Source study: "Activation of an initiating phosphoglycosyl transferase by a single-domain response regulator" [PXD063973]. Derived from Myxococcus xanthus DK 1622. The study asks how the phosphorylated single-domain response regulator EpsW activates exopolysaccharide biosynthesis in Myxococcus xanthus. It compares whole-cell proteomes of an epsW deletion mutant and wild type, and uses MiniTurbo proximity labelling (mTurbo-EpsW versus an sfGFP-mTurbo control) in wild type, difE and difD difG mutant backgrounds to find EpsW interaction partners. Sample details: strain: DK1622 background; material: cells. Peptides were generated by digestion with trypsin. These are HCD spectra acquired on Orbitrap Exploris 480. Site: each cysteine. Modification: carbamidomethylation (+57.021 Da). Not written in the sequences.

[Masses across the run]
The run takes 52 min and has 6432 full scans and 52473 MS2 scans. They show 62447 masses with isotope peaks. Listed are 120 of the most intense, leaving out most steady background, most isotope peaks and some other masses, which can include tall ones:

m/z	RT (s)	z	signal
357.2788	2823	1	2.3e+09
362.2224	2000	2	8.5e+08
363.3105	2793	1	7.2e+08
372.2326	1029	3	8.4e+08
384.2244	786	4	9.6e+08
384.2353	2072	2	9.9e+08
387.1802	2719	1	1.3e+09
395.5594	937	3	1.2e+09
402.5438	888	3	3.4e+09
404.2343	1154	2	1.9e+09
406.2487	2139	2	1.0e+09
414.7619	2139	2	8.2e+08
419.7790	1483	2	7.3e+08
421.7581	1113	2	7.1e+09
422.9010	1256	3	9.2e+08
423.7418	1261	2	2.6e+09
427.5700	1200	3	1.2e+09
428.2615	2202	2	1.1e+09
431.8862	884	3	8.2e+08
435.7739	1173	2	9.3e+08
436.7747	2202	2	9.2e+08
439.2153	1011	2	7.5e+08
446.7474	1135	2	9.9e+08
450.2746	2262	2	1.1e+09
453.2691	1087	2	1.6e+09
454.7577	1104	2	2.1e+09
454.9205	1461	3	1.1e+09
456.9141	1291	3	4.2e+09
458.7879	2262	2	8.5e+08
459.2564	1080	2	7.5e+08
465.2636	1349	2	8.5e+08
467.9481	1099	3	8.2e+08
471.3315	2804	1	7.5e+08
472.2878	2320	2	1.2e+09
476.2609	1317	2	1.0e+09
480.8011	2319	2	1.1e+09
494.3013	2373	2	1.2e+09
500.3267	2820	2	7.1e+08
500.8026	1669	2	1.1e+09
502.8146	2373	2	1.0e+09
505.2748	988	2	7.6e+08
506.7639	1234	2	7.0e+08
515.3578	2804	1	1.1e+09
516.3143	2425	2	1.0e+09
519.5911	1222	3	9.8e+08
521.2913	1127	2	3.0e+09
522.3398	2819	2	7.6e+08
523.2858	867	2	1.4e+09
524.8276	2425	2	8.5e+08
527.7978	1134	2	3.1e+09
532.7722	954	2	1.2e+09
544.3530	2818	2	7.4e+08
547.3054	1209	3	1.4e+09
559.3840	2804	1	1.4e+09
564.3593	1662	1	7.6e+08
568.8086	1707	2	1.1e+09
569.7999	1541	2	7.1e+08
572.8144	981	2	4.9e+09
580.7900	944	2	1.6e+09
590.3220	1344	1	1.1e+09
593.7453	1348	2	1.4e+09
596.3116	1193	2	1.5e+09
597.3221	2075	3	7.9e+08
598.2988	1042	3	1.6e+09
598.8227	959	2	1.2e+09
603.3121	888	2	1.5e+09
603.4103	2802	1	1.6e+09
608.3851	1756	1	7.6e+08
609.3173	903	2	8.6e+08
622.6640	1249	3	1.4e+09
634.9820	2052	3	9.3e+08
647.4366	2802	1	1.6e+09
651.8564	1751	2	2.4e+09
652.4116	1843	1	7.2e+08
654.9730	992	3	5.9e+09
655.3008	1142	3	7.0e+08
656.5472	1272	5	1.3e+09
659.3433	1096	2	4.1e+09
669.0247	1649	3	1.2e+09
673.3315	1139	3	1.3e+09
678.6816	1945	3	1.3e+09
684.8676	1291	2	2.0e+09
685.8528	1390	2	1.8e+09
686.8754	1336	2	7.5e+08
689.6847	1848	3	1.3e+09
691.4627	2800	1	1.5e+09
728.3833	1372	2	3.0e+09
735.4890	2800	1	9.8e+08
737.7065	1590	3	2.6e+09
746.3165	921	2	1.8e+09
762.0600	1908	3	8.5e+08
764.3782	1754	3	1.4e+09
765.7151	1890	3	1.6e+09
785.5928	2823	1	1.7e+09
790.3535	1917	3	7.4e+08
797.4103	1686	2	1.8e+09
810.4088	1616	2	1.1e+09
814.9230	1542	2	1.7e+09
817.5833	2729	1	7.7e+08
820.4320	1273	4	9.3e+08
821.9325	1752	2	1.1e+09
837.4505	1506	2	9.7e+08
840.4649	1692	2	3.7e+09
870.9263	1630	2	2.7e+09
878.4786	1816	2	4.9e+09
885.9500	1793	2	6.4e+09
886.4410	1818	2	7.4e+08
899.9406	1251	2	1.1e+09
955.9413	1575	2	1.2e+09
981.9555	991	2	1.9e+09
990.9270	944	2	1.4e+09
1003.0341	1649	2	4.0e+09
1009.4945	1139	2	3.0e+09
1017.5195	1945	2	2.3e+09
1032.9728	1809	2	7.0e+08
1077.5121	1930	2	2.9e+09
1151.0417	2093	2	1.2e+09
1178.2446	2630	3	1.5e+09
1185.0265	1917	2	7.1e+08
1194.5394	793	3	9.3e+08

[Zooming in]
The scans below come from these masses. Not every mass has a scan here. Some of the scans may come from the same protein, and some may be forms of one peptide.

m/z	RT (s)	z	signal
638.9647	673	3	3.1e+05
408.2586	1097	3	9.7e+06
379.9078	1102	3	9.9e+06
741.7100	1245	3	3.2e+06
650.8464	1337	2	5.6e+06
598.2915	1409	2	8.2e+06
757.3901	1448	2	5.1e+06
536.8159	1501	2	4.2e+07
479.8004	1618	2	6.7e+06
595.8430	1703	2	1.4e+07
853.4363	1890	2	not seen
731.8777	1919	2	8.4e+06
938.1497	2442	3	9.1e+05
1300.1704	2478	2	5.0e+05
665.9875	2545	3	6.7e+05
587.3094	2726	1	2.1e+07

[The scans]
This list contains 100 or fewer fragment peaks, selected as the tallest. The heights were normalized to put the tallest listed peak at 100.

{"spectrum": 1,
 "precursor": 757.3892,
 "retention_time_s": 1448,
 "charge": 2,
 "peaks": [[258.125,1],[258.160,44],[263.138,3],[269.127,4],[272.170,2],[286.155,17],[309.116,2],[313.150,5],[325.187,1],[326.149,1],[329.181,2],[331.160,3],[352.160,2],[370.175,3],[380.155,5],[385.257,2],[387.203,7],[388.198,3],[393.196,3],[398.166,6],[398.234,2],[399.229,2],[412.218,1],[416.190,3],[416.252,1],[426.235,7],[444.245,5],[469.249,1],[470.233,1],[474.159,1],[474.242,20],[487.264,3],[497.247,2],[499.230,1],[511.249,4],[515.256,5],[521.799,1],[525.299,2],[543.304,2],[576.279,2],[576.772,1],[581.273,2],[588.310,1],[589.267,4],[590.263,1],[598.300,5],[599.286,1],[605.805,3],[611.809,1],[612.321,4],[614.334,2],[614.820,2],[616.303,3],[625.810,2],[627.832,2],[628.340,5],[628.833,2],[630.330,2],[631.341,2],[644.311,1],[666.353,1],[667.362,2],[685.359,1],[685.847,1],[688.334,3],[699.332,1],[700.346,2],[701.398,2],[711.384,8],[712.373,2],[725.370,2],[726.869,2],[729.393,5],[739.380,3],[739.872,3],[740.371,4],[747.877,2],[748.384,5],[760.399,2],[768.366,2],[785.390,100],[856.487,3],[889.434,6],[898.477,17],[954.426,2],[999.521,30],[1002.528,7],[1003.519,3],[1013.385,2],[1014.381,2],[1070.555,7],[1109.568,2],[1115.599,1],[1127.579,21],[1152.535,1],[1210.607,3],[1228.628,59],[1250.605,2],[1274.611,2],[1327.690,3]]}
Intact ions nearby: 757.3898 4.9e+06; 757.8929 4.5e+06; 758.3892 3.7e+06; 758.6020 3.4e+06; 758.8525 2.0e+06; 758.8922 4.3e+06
Explained peaks: y5 = 474.242, y6 = 589.267, y7 = 688.334, y8 = 785.390, y8²⁺ = 393.196, y9 = 898.477, y10 = 999.521, y11 = 1070.555, y12 = 1127.579, y13 = 1228.628, y13²⁺ = 614.820, y14 = 1327.690, b2 = 286.155, b3 = 387.203, b5 = 515.256, b6 = 616.303, b7 = 729.393, y8-NH3 = 768.366, y12-H2O = 1109.568, y13-H2O = 1210.607, y13-H2O²⁺ = 605.805, b5-H2O = 497.247, b6-H2O = 598.300, b7-H2O = 711.384, a2 = 258.160, a5 = 487.264, a6 = 588.310, a7 = 701.398, p-H2O²⁺ = 748.384, VTGA internal = 329.181, TGAT internal = 331.160
Potential peptides:
1) WVTGATLPVDGGQGR (confident, 99%)
Source protein: 3-oxoacyl-(Acyl-carrier-protein) reductase (MXAN_6909, Q1CX50)

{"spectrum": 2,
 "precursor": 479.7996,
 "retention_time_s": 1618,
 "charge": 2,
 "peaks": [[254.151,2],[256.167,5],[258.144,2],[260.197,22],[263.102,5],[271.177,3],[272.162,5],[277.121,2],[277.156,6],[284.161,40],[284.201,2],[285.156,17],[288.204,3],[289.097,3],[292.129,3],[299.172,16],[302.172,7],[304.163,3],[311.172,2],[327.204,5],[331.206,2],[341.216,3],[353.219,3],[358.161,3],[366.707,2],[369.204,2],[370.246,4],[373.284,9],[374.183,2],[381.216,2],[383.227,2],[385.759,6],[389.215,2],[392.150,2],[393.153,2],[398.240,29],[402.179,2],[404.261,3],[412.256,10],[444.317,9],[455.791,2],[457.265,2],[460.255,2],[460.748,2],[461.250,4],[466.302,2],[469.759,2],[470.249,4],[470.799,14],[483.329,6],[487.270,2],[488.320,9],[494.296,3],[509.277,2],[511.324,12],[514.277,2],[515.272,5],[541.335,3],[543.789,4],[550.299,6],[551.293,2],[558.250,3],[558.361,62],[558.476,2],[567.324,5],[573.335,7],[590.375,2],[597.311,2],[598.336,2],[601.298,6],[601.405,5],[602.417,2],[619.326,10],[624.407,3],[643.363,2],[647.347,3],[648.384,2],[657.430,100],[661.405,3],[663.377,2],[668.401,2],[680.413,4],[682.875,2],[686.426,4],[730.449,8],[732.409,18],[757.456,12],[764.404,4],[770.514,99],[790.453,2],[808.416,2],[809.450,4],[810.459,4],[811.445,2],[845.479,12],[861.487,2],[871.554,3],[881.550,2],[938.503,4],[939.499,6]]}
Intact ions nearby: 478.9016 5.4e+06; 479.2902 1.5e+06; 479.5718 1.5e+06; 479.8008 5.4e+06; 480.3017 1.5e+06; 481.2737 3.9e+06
Explained peaks: y2 = 260.197, y3 = 373.284, y4 = 444.317, y5 = 558.361, y6 = 657.430, y7 = 770.514, y7²⁺ = 385.759, y8 = 871.554, b3 = 302.172, y5-NH3 = 541.335, b3-H2O = 284.161, b4-H2O = 383.227, p-H2O²⁺ = 470.799, VNA internal = 285.156, NAI internal = 299.172, LVN internal = 327.204, LVNA internal = 398.240, NAIL internal = 412.256
Potential peptides:
1) STLVNAILK (confident, 99%)
Source protein: GTPase Der (der, Q1D5X5)

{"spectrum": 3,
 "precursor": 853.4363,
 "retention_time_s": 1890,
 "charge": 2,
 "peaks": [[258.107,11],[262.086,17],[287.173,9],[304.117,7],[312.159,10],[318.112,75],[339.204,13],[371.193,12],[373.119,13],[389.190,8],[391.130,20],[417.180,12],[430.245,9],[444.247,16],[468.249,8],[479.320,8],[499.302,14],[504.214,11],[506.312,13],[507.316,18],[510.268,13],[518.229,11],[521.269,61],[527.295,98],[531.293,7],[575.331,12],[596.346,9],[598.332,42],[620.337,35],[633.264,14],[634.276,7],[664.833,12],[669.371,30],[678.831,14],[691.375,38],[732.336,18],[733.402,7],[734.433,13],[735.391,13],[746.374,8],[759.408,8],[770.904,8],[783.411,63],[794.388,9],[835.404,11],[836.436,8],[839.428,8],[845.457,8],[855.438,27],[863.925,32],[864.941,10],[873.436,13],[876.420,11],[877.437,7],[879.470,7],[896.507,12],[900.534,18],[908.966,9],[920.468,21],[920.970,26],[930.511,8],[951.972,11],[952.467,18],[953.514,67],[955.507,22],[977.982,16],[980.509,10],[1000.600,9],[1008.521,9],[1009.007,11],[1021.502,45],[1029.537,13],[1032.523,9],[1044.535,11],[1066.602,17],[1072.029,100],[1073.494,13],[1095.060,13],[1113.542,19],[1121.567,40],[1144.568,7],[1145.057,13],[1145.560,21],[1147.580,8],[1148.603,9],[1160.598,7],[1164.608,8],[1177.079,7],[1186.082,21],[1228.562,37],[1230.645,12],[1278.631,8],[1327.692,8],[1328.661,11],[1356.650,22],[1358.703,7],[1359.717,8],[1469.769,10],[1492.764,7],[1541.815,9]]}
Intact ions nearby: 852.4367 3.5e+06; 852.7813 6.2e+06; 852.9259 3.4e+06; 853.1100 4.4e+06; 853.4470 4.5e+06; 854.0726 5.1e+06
Explained peaks: nothing assigned
Potential peptides: not identified
Several fragments fit a peptide of similar m/z: GMEVTSDLGEALKDCVYAVGTTSR (3+, m/z 853.74): b3 = 318.112, b4 = 417.180, b5 = 518.229, y5 = 521.269, y6 = 620.337, y7 = 691.375, y10 = 1113.542, y11 = 1228.562, y12 = 1356.650

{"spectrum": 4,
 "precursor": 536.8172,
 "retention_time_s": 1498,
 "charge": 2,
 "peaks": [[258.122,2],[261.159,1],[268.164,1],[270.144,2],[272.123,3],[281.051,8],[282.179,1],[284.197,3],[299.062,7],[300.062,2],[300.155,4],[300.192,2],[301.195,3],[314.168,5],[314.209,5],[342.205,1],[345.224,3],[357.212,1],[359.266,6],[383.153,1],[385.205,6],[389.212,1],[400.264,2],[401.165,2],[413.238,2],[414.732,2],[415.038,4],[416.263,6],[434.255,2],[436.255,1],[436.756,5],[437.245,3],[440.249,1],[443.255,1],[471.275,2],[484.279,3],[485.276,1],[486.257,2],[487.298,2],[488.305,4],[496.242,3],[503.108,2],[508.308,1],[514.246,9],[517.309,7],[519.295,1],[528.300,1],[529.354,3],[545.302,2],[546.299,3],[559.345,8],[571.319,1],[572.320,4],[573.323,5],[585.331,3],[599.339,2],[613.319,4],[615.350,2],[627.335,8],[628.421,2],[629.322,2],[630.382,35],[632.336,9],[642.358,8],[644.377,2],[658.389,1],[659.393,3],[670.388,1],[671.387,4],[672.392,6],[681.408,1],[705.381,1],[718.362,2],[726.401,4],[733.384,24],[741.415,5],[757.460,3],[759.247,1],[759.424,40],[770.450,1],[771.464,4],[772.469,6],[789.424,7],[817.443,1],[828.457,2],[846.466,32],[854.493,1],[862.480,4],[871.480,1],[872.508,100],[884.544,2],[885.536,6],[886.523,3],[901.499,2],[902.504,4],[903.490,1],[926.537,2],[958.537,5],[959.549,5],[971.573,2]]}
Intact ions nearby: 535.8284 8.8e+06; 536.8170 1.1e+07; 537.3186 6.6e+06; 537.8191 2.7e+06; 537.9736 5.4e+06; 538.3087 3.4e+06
Explained peaks: y3 = 345.224, y4 = 416.263, y5 = 517.309, y6 = 632.336, y7 = 733.384, y8 = 846.466, y9 = 959.549, y8-H2O = 828.457, y8-H2O²⁺ = 414.732, y9-H2O²⁺ = 471.275
Potential peptides:
1) LLLTDTAGIR (fairly confident, 90%)
Source protein: GTPase Der (der, Q1D5X5)
Probable co-eluting peptide: ELGIATVAVHSTADANALHVR (4+, m/z 537.04): b3 = 300.155, b4 = 413.238, b5 = 484.279, b9 = 854.493

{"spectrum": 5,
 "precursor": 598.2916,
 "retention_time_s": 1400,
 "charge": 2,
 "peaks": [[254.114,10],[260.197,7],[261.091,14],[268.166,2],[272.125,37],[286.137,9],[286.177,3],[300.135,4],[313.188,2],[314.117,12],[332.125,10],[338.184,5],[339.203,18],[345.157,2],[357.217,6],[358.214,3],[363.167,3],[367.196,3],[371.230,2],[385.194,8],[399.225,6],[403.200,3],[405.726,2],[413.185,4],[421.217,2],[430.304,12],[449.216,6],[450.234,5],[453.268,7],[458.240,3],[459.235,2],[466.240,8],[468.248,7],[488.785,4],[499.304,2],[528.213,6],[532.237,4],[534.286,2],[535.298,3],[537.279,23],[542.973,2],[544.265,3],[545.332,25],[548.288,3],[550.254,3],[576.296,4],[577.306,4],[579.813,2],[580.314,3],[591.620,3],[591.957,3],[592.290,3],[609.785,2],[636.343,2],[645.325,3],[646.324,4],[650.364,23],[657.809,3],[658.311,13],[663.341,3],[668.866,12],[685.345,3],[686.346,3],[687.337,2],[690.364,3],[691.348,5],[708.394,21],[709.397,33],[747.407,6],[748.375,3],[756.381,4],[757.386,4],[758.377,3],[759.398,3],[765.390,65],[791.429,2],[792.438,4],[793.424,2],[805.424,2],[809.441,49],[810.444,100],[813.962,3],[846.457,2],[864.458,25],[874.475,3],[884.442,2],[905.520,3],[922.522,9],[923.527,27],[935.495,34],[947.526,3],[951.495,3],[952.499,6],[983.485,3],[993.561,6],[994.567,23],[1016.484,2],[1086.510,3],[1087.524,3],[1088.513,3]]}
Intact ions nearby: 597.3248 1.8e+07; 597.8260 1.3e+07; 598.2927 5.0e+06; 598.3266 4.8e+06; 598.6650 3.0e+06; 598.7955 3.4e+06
Explained peaks: y2 = 338.184, y3 = 466.240, y4 = 537.279, y5 = 650.364, y6 = 765.390, y7 = 864.458, y8 = 935.495, y8²⁺ = 468.248, b2 = 261.091, b3 = 332.125, y3-NH3 = 449.216, y7-H2O = 846.457, b3-H2O = 314.117, b4-H2O = 413.185, b5-H2O = 528.213, AVD internal = 286.137, LAQ internal = 313.188, AQY internal = 363.167, AVDL internal = 399.225
Potential peptides:
1) EMAVDLAQYR (confident, 99%)
Source protein: 3-oxoacyl-(Acyl-carrier-protein) reductase (MXAN_6909, Q1CX50)

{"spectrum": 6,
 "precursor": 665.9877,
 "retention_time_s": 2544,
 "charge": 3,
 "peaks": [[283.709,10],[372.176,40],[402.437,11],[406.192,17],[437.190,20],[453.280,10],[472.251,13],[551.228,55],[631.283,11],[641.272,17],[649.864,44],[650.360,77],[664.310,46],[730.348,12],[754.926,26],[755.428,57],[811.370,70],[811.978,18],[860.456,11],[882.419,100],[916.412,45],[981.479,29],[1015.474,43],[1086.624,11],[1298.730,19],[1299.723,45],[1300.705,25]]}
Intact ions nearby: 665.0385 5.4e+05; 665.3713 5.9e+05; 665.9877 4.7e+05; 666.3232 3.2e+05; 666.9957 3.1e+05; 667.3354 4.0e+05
Explained peaks: y4 = 551.228, y5 = 664.310, y6 = 811.370, y6²⁺ = 406.192, y7 = 882.419, y8 = 981.479, b6 = 631.283, b7 = 730.348, b9 = 916.412, b10 = 1015.474
Potential peptides:
1) FGAPEEVADVVAFLCSER (fairly confident, 90%)
Source protein: 3-oxoacyl-(Acyl-carrier-protein) reductase (MXAN_6909, Q1CX50)

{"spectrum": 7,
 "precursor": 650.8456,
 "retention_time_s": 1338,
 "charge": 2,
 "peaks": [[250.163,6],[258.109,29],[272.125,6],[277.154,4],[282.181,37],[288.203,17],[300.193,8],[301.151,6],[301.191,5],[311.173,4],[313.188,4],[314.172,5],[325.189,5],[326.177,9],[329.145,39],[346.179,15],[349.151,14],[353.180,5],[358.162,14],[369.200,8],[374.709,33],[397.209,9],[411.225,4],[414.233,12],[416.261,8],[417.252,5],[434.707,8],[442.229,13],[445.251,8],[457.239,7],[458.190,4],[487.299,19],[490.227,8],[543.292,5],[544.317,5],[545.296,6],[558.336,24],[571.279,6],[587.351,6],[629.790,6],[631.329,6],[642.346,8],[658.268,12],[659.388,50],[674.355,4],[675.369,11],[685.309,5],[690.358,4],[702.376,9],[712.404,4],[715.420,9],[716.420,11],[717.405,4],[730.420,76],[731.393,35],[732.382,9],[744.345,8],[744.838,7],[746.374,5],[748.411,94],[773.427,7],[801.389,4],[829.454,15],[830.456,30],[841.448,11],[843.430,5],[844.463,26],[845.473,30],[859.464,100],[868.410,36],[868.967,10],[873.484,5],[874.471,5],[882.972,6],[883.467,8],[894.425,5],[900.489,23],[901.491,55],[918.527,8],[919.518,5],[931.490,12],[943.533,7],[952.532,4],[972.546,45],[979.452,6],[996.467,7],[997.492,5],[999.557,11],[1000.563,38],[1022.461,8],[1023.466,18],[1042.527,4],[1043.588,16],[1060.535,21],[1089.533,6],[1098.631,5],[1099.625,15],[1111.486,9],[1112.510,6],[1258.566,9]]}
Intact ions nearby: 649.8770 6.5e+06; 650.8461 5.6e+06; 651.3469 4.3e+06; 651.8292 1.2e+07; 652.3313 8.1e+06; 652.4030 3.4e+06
Explained peaks: y2 = 288.203, y3 = 416.261, y4 = 487.299, y5 = 558.336, y6 = 659.388, y7 = 730.420, y8 = 859.464, y9 = 972.546, y10 = 1043.588, b3 = 258.109, b4 = 329.145, b5 = 442.229, b6 = 571.279, y7-H2O = 712.404, y8-H2O = 841.448, b11-NH3 = 996.467, a4 = 301.151, a5 = 414.233, AEA internal = 272.125, AQL internal = 313.188, EAL internal = 314.172
Potential peptides:
1) GAEALEATAAQLR (confident, 99%)
Source protein: 3-oxoacyl-(Acyl-carrier-protein) reductase (MXAN_6909, Q1CX50)
Probable co-eluting peptide: VTVVANGIQEIR (2+, m/z 649.88): b3 = 300.193, y7 = 829.454, y8 = 900.489, y9 = 999.557, y10 = 1098.631

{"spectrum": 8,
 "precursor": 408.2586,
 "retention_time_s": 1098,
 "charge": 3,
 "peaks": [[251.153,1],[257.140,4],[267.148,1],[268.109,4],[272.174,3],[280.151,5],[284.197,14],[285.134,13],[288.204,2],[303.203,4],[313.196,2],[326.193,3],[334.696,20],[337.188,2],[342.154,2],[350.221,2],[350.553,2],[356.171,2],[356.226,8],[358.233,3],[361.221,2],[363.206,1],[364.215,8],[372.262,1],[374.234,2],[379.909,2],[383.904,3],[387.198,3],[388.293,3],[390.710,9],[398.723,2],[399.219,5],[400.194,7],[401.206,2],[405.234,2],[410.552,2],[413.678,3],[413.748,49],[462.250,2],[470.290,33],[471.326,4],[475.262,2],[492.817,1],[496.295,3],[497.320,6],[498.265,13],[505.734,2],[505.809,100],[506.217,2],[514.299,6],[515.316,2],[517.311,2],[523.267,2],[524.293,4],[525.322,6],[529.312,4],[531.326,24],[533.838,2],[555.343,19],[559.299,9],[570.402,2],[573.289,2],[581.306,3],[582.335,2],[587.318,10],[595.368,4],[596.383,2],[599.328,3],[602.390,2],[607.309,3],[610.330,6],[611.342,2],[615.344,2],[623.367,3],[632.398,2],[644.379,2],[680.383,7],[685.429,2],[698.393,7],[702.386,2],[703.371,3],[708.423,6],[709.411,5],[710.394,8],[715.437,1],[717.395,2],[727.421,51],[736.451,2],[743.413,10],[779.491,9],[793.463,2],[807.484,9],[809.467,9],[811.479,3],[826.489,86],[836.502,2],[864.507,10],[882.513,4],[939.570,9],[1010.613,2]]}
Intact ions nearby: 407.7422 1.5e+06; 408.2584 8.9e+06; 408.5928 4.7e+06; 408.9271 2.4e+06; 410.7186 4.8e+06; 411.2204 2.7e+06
Explained peaks: y3 = 303.203, y5 = 514.299, y7 = 727.421, y7²⁺ = 364.215, y8 = 826.489, y8²⁺ = 413.748, y9 = 939.570, y9²⁺ = 470.290, y10 = 1010.613, y10²⁺ = 505.809, y11²⁺ = 555.343, b3 = 284.197, y7-NH3 = 710.394, y8-NH3 = 809.467, y8-NH3²⁺ = 405.234, VGR internal = 313.196
Potential peptides:
1) LVAIVGRPNVGK (confident, 99%)
Source protein: GTPase Der (der, Q1D5X5)

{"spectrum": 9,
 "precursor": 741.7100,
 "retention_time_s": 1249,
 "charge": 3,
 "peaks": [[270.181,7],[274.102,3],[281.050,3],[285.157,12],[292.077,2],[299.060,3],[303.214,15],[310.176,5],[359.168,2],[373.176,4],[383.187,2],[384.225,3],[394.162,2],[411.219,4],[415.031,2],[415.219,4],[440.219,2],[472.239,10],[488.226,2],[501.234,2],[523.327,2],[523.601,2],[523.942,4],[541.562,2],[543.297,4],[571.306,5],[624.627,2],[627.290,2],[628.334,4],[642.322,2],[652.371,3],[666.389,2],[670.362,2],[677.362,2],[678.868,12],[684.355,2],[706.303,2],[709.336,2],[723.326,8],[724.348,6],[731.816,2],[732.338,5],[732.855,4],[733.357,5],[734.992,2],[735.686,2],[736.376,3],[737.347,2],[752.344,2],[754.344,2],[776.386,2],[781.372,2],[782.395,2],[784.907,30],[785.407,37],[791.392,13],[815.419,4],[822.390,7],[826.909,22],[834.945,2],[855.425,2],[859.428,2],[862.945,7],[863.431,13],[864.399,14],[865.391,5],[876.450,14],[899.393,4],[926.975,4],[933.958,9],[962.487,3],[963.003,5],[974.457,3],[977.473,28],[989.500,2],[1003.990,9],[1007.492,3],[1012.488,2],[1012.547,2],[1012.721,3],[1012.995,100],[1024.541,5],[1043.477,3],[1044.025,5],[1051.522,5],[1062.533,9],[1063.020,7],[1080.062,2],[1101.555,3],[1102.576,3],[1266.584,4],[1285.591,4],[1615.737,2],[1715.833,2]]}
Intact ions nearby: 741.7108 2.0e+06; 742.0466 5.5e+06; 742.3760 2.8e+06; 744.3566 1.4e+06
Explained peaks: y2 = 310.176, y3 = 411.219, y7 = 855.425, y9 = 1051.522, y14²⁺ = 791.392, y15²⁺ = 826.909, y16²⁺ = 876.450, y17²⁺ = 933.958, y18²⁺ = 977.473, y19²⁺ = 1012.995, y20²⁺ = 1062.533, b3 = 270.181, b5 = 472.239, b6 = 571.306, y19-H2O²⁺ = 1003.990, b9-H2O = 782.395, b15-H2O²⁺ = 733.357, ASD internal = 274.102
Potential peptides:
1) VVASDVAGTTRDPVDSELTYK (confident, 99%)
Source protein: GTPase Der (der, Q1D5X5)

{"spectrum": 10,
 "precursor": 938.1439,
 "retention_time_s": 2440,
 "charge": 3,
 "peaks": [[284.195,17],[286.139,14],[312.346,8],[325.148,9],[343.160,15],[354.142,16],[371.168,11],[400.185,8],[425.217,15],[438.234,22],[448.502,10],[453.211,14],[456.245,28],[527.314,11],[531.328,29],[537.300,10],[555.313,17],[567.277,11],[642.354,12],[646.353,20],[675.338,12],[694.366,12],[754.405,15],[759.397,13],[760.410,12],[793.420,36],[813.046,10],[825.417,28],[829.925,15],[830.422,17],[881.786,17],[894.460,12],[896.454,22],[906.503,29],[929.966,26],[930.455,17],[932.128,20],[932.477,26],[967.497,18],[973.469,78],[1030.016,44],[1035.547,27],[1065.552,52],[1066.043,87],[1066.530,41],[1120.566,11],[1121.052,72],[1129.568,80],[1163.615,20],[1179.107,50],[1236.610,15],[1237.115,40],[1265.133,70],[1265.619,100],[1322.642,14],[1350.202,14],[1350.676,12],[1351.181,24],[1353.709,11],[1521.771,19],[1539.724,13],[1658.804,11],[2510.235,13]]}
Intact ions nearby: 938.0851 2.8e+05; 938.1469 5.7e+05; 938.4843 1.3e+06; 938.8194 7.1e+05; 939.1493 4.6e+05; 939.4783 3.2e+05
Explained peaks: y5 = 531.328, y6 = 646.353, y7 = 793.420, y8 = 906.503, y9 = 1035.547, y10 = 1163.615, y14 = 1521.771, y15 = 1658.804, y15²⁺ = 829.925, y17²⁺ = 929.966, y18²⁺ = 973.469, y19²⁺ = 1030.016, y20²⁺ = 1065.552, y21²⁺ = 1129.568, y22²⁺ = 1179.107, y23²⁺ = 1236.610, y24²⁺ = 1265.133, y26²⁺ = 1350.202, b3 = 284.195, b5 = 456.245, b6 = 555.313, b8 = 754.405, b17²⁺ = 825.417, y21-H2O²⁺ = 1120.566, y21-NH3²⁺ = 1121.052, b5-H2O = 438.234, b6-H2O = 537.300, p-H2O³⁺ = 932.128, p-NH3³⁺ = 932.477, LGD internal = 286.139, DVQ internal = 343.160, GDVQ internal = 400.185, y15²⁺ 13C = 830.422, y23²⁺ 13C = 1237.115
Potential peptides:
1) LGLGDVQALSAEHGLGMQELFDSVVAR (confident, 99%)
Source protein: GTPase Der (der, Q1D5X5)

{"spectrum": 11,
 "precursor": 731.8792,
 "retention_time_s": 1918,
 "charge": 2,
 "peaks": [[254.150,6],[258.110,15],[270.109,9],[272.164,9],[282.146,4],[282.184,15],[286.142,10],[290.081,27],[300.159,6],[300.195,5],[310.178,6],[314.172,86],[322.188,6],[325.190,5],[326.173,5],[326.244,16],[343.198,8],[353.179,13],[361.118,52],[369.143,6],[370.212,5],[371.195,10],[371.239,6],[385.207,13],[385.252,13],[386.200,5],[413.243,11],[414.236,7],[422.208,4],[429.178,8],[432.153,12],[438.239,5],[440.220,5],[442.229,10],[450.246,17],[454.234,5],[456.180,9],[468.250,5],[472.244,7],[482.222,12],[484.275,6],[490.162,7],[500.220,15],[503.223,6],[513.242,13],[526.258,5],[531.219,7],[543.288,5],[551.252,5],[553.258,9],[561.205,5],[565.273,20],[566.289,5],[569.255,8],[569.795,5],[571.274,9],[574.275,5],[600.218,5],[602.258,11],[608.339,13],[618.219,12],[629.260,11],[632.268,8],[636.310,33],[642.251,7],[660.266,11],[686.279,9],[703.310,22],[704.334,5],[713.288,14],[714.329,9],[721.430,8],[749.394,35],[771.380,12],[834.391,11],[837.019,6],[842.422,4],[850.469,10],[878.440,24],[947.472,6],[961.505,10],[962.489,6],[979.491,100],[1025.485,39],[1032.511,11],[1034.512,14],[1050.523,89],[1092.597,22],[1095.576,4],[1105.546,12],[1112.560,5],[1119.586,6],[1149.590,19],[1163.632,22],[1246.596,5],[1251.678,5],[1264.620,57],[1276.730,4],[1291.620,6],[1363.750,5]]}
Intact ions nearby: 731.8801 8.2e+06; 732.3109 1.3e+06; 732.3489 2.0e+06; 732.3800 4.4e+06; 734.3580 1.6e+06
Explained peaks: y2 = 322.188, y3 = 450.246, y4 = 565.273, y5 = 636.310, y6 = 749.394, y7 = 878.440, y8 = 979.491, y9 = 1050.523, y10 = 1149.590, y11 = 1264.620, b3 = 314.172, b4 = 413.243, b5 = 484.275, y9-H2O = 1032.511, y10-H2O²⁺ = 566.289, y11-H2O = 1246.596, DVA internal = 286.142, VDVA internal = 385.207
Potential peptides:
1) VVDVATELADQFR (confident, 99%)
Source protein: GTPase Der (der, Q1D5X5)
Probable co-eluting peptide: VSIALEELGLQYK (2+, m/z 731.91): b3 = 300.195, y2 = 310.178, y5 = 608.339, y6 = 721.430, y7 = 850.469, y9 = 1092.597, y10 = 1163.632, y12 = 1363.750

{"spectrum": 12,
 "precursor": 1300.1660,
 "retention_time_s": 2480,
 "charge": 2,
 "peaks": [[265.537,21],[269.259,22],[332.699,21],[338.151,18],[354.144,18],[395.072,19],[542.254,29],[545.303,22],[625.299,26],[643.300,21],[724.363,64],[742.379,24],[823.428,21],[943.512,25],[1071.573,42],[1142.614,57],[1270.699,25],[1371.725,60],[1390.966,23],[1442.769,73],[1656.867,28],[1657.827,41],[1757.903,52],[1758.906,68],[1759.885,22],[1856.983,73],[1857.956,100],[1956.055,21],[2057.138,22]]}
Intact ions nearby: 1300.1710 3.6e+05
Explained peaks: y5 = 545.303, y9 = 943.512, y11 = 1071.573, y12 = 1142.614, y13 = 1270.699, y14 = 1371.725, y15 = 1442.769, y17 = 1656.867, y18 = 1757.903, y19 = 1856.983, y20 = 1956.055, b7 = 542.254, b8 = 643.300, b9 = 742.379, b5-H2O = 354.144, b8-H2O = 625.299, b9-H2O = 724.363, b10-H2O = 823.428, y18 13C = 1758.906
Potential peptides:
1) AGGADVATVVTDVATQAGAVEAVEAAVR selected as M+1 (fairly confident, 90%)
Source protein: 3-oxoacyl-(Acyl-carrier-protein) reductase (MXAN_6909, Q1CX50)

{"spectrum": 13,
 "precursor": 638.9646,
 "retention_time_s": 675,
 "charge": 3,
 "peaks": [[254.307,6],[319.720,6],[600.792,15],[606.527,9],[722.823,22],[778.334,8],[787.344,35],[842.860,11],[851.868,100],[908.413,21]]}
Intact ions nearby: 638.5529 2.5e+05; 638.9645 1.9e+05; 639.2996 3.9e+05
Explained peaks: y11²⁺ = 600.792, y13²⁺ = 722.823, y14²⁺ = 787.344, y15²⁺ = 851.868, y16²⁺ = 908.413, y14-H2O²⁺ = 778.334, y15-H2O²⁺ = 842.860
Potential peptides:
1) VLEEEDAQDRTAPGNDR (fairly confident, 90%)
Source protein: Lipoprotein (MXAN_1337, Q1DCM9)

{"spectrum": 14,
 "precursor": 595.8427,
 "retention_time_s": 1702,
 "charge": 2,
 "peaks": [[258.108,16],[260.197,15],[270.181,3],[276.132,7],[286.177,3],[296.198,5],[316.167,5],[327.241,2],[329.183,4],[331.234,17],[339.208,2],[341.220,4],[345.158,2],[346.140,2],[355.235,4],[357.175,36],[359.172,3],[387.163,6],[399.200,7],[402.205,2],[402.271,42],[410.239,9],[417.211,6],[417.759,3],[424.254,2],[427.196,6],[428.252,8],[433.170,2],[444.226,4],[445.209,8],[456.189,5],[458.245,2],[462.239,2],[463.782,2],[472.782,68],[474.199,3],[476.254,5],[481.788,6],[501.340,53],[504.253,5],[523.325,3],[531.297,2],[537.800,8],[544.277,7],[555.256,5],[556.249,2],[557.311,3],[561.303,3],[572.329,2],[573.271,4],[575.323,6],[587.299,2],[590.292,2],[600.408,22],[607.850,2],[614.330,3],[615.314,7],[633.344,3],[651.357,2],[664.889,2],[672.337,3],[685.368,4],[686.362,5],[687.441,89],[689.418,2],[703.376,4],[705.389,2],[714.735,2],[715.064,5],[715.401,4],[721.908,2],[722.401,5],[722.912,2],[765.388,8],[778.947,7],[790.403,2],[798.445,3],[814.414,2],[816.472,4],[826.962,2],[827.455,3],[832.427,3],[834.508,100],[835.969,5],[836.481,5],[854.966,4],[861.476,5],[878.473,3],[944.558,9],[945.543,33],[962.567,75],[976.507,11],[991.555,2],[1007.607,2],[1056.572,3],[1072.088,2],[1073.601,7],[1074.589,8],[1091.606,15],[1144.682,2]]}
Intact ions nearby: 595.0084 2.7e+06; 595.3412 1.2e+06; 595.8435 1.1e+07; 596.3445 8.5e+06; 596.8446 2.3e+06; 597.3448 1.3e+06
Explained peaks: y2 = 260.197, y3 = 331.234, y4 = 402.271, y5 = 501.340, y6 = 600.408, y7 = 687.441, y8 = 834.508, y8²⁺ = 417.759, y9 = 962.567, y9²⁺ = 481.788, y10 = 1091.606, b3 = 357.175, y9-H2O = 944.558, y9-NH3 = 945.543, y9-H2O²⁺ = 472.782, y10-H2O = 1073.601, y10-NH3 = 1074.589, y10-NH3²⁺ = 537.800, b5-H2O = 573.271, b6-H2O = 672.337, a3 = 329.183, EQ internal = 258.108, VVA internal = 270.181, QF internal = 276.132, SVV internal = 286.177, VVAA internal = 341.220, VAAL internal = 355.235
Potential peptides:
1) VEQFSVVAALK (confident, 99%)
Source protein: GTPase Der (der, Q1D5X5)

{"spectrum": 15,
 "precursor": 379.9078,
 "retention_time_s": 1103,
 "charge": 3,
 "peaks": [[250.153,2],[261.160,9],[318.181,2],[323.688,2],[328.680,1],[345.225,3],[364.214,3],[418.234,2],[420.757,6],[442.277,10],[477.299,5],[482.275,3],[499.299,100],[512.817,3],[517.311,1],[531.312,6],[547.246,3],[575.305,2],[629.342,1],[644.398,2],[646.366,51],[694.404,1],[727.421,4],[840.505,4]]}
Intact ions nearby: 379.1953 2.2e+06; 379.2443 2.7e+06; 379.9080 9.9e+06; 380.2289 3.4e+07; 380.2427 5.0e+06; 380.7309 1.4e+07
Explained peaks: y7 = 727.421, y7²⁺ = 364.214, y8 = 840.505, y8²⁺ = 420.757, y9²⁺ = 477.299, y10²⁺ = 512.817
Potential peptides:
1) LAIIGRPNVGK (fairly confident, 90%)
Source protein: GTPase Der (der, Q1D5X5)
Probable co-eluting peptide: IFGPVAR (2+, m/z 380.23): b2 = 261.160, b3 = 318.181, y3 = 345.225, y4 = 442.277, y5 = 499.299, y6 = 646.366

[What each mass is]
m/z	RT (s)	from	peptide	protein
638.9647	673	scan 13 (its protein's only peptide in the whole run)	VLEEEDAQDRTAPGNDR	Lipoprotein (Q1DCM9) (rests on one peptide)
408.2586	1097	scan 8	LVAIVGRPNVGK	der
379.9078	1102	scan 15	LAIIGRPNVGK	der
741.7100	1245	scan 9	VVASDVAGTTRDPVDSELTYK	der
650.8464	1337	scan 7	GAEALEATAAQLR	3-oxoacyl-(Acyl-carrier-protein) reductase (Q1CX50)
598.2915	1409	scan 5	EMAVDLAQYR	3-oxoacyl-(Acyl-carrier-protein) reductase (Q1CX50)
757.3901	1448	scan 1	WVTGATLPVDGGQGR	3-oxoacyl-(Acyl-carrier-protein) reductase (Q1CX50)
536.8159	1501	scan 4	LLLTDTAGIR	der
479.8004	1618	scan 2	STLVNAILK	der
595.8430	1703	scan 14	VEQFSVVAALK	der
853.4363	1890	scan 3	no label	-
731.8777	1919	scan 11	VVDVATELADQFR	der
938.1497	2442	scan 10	LGLGDVQALSAEHGLGMQELFDSVVAR	der
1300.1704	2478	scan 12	AGGADVATVVTDVATQAGAVEAVEAAVR selected as M+1	3-oxoacyl-(Acyl-carrier-protein) reductase (Q1CX50)
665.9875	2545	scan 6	FGAPEEVADVVAFLCSER	3-oxoacyl-(Acyl-carrier-protein) reductase (Q1CX50)
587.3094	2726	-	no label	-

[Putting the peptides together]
- Scans 1, 5, 6, 7 and 12: 5 peptides of 3-oxoacyl-(Acyl-carrier-protein) reductase (MXAN_6909, Q1CX50). These scans cover residues 40-80, 169-178, 220-237 and 240-254 of its 256 residues.
- Scans 2, 4, 8, 9, 10, 11, 14 and 15: 8 peptides of GTPase Der (der, Q1D5X5). These scans cover residues 4-15, 138-164, 185-204, 208-228, 232-241, 250-260 and 346-358 of its 459 residues.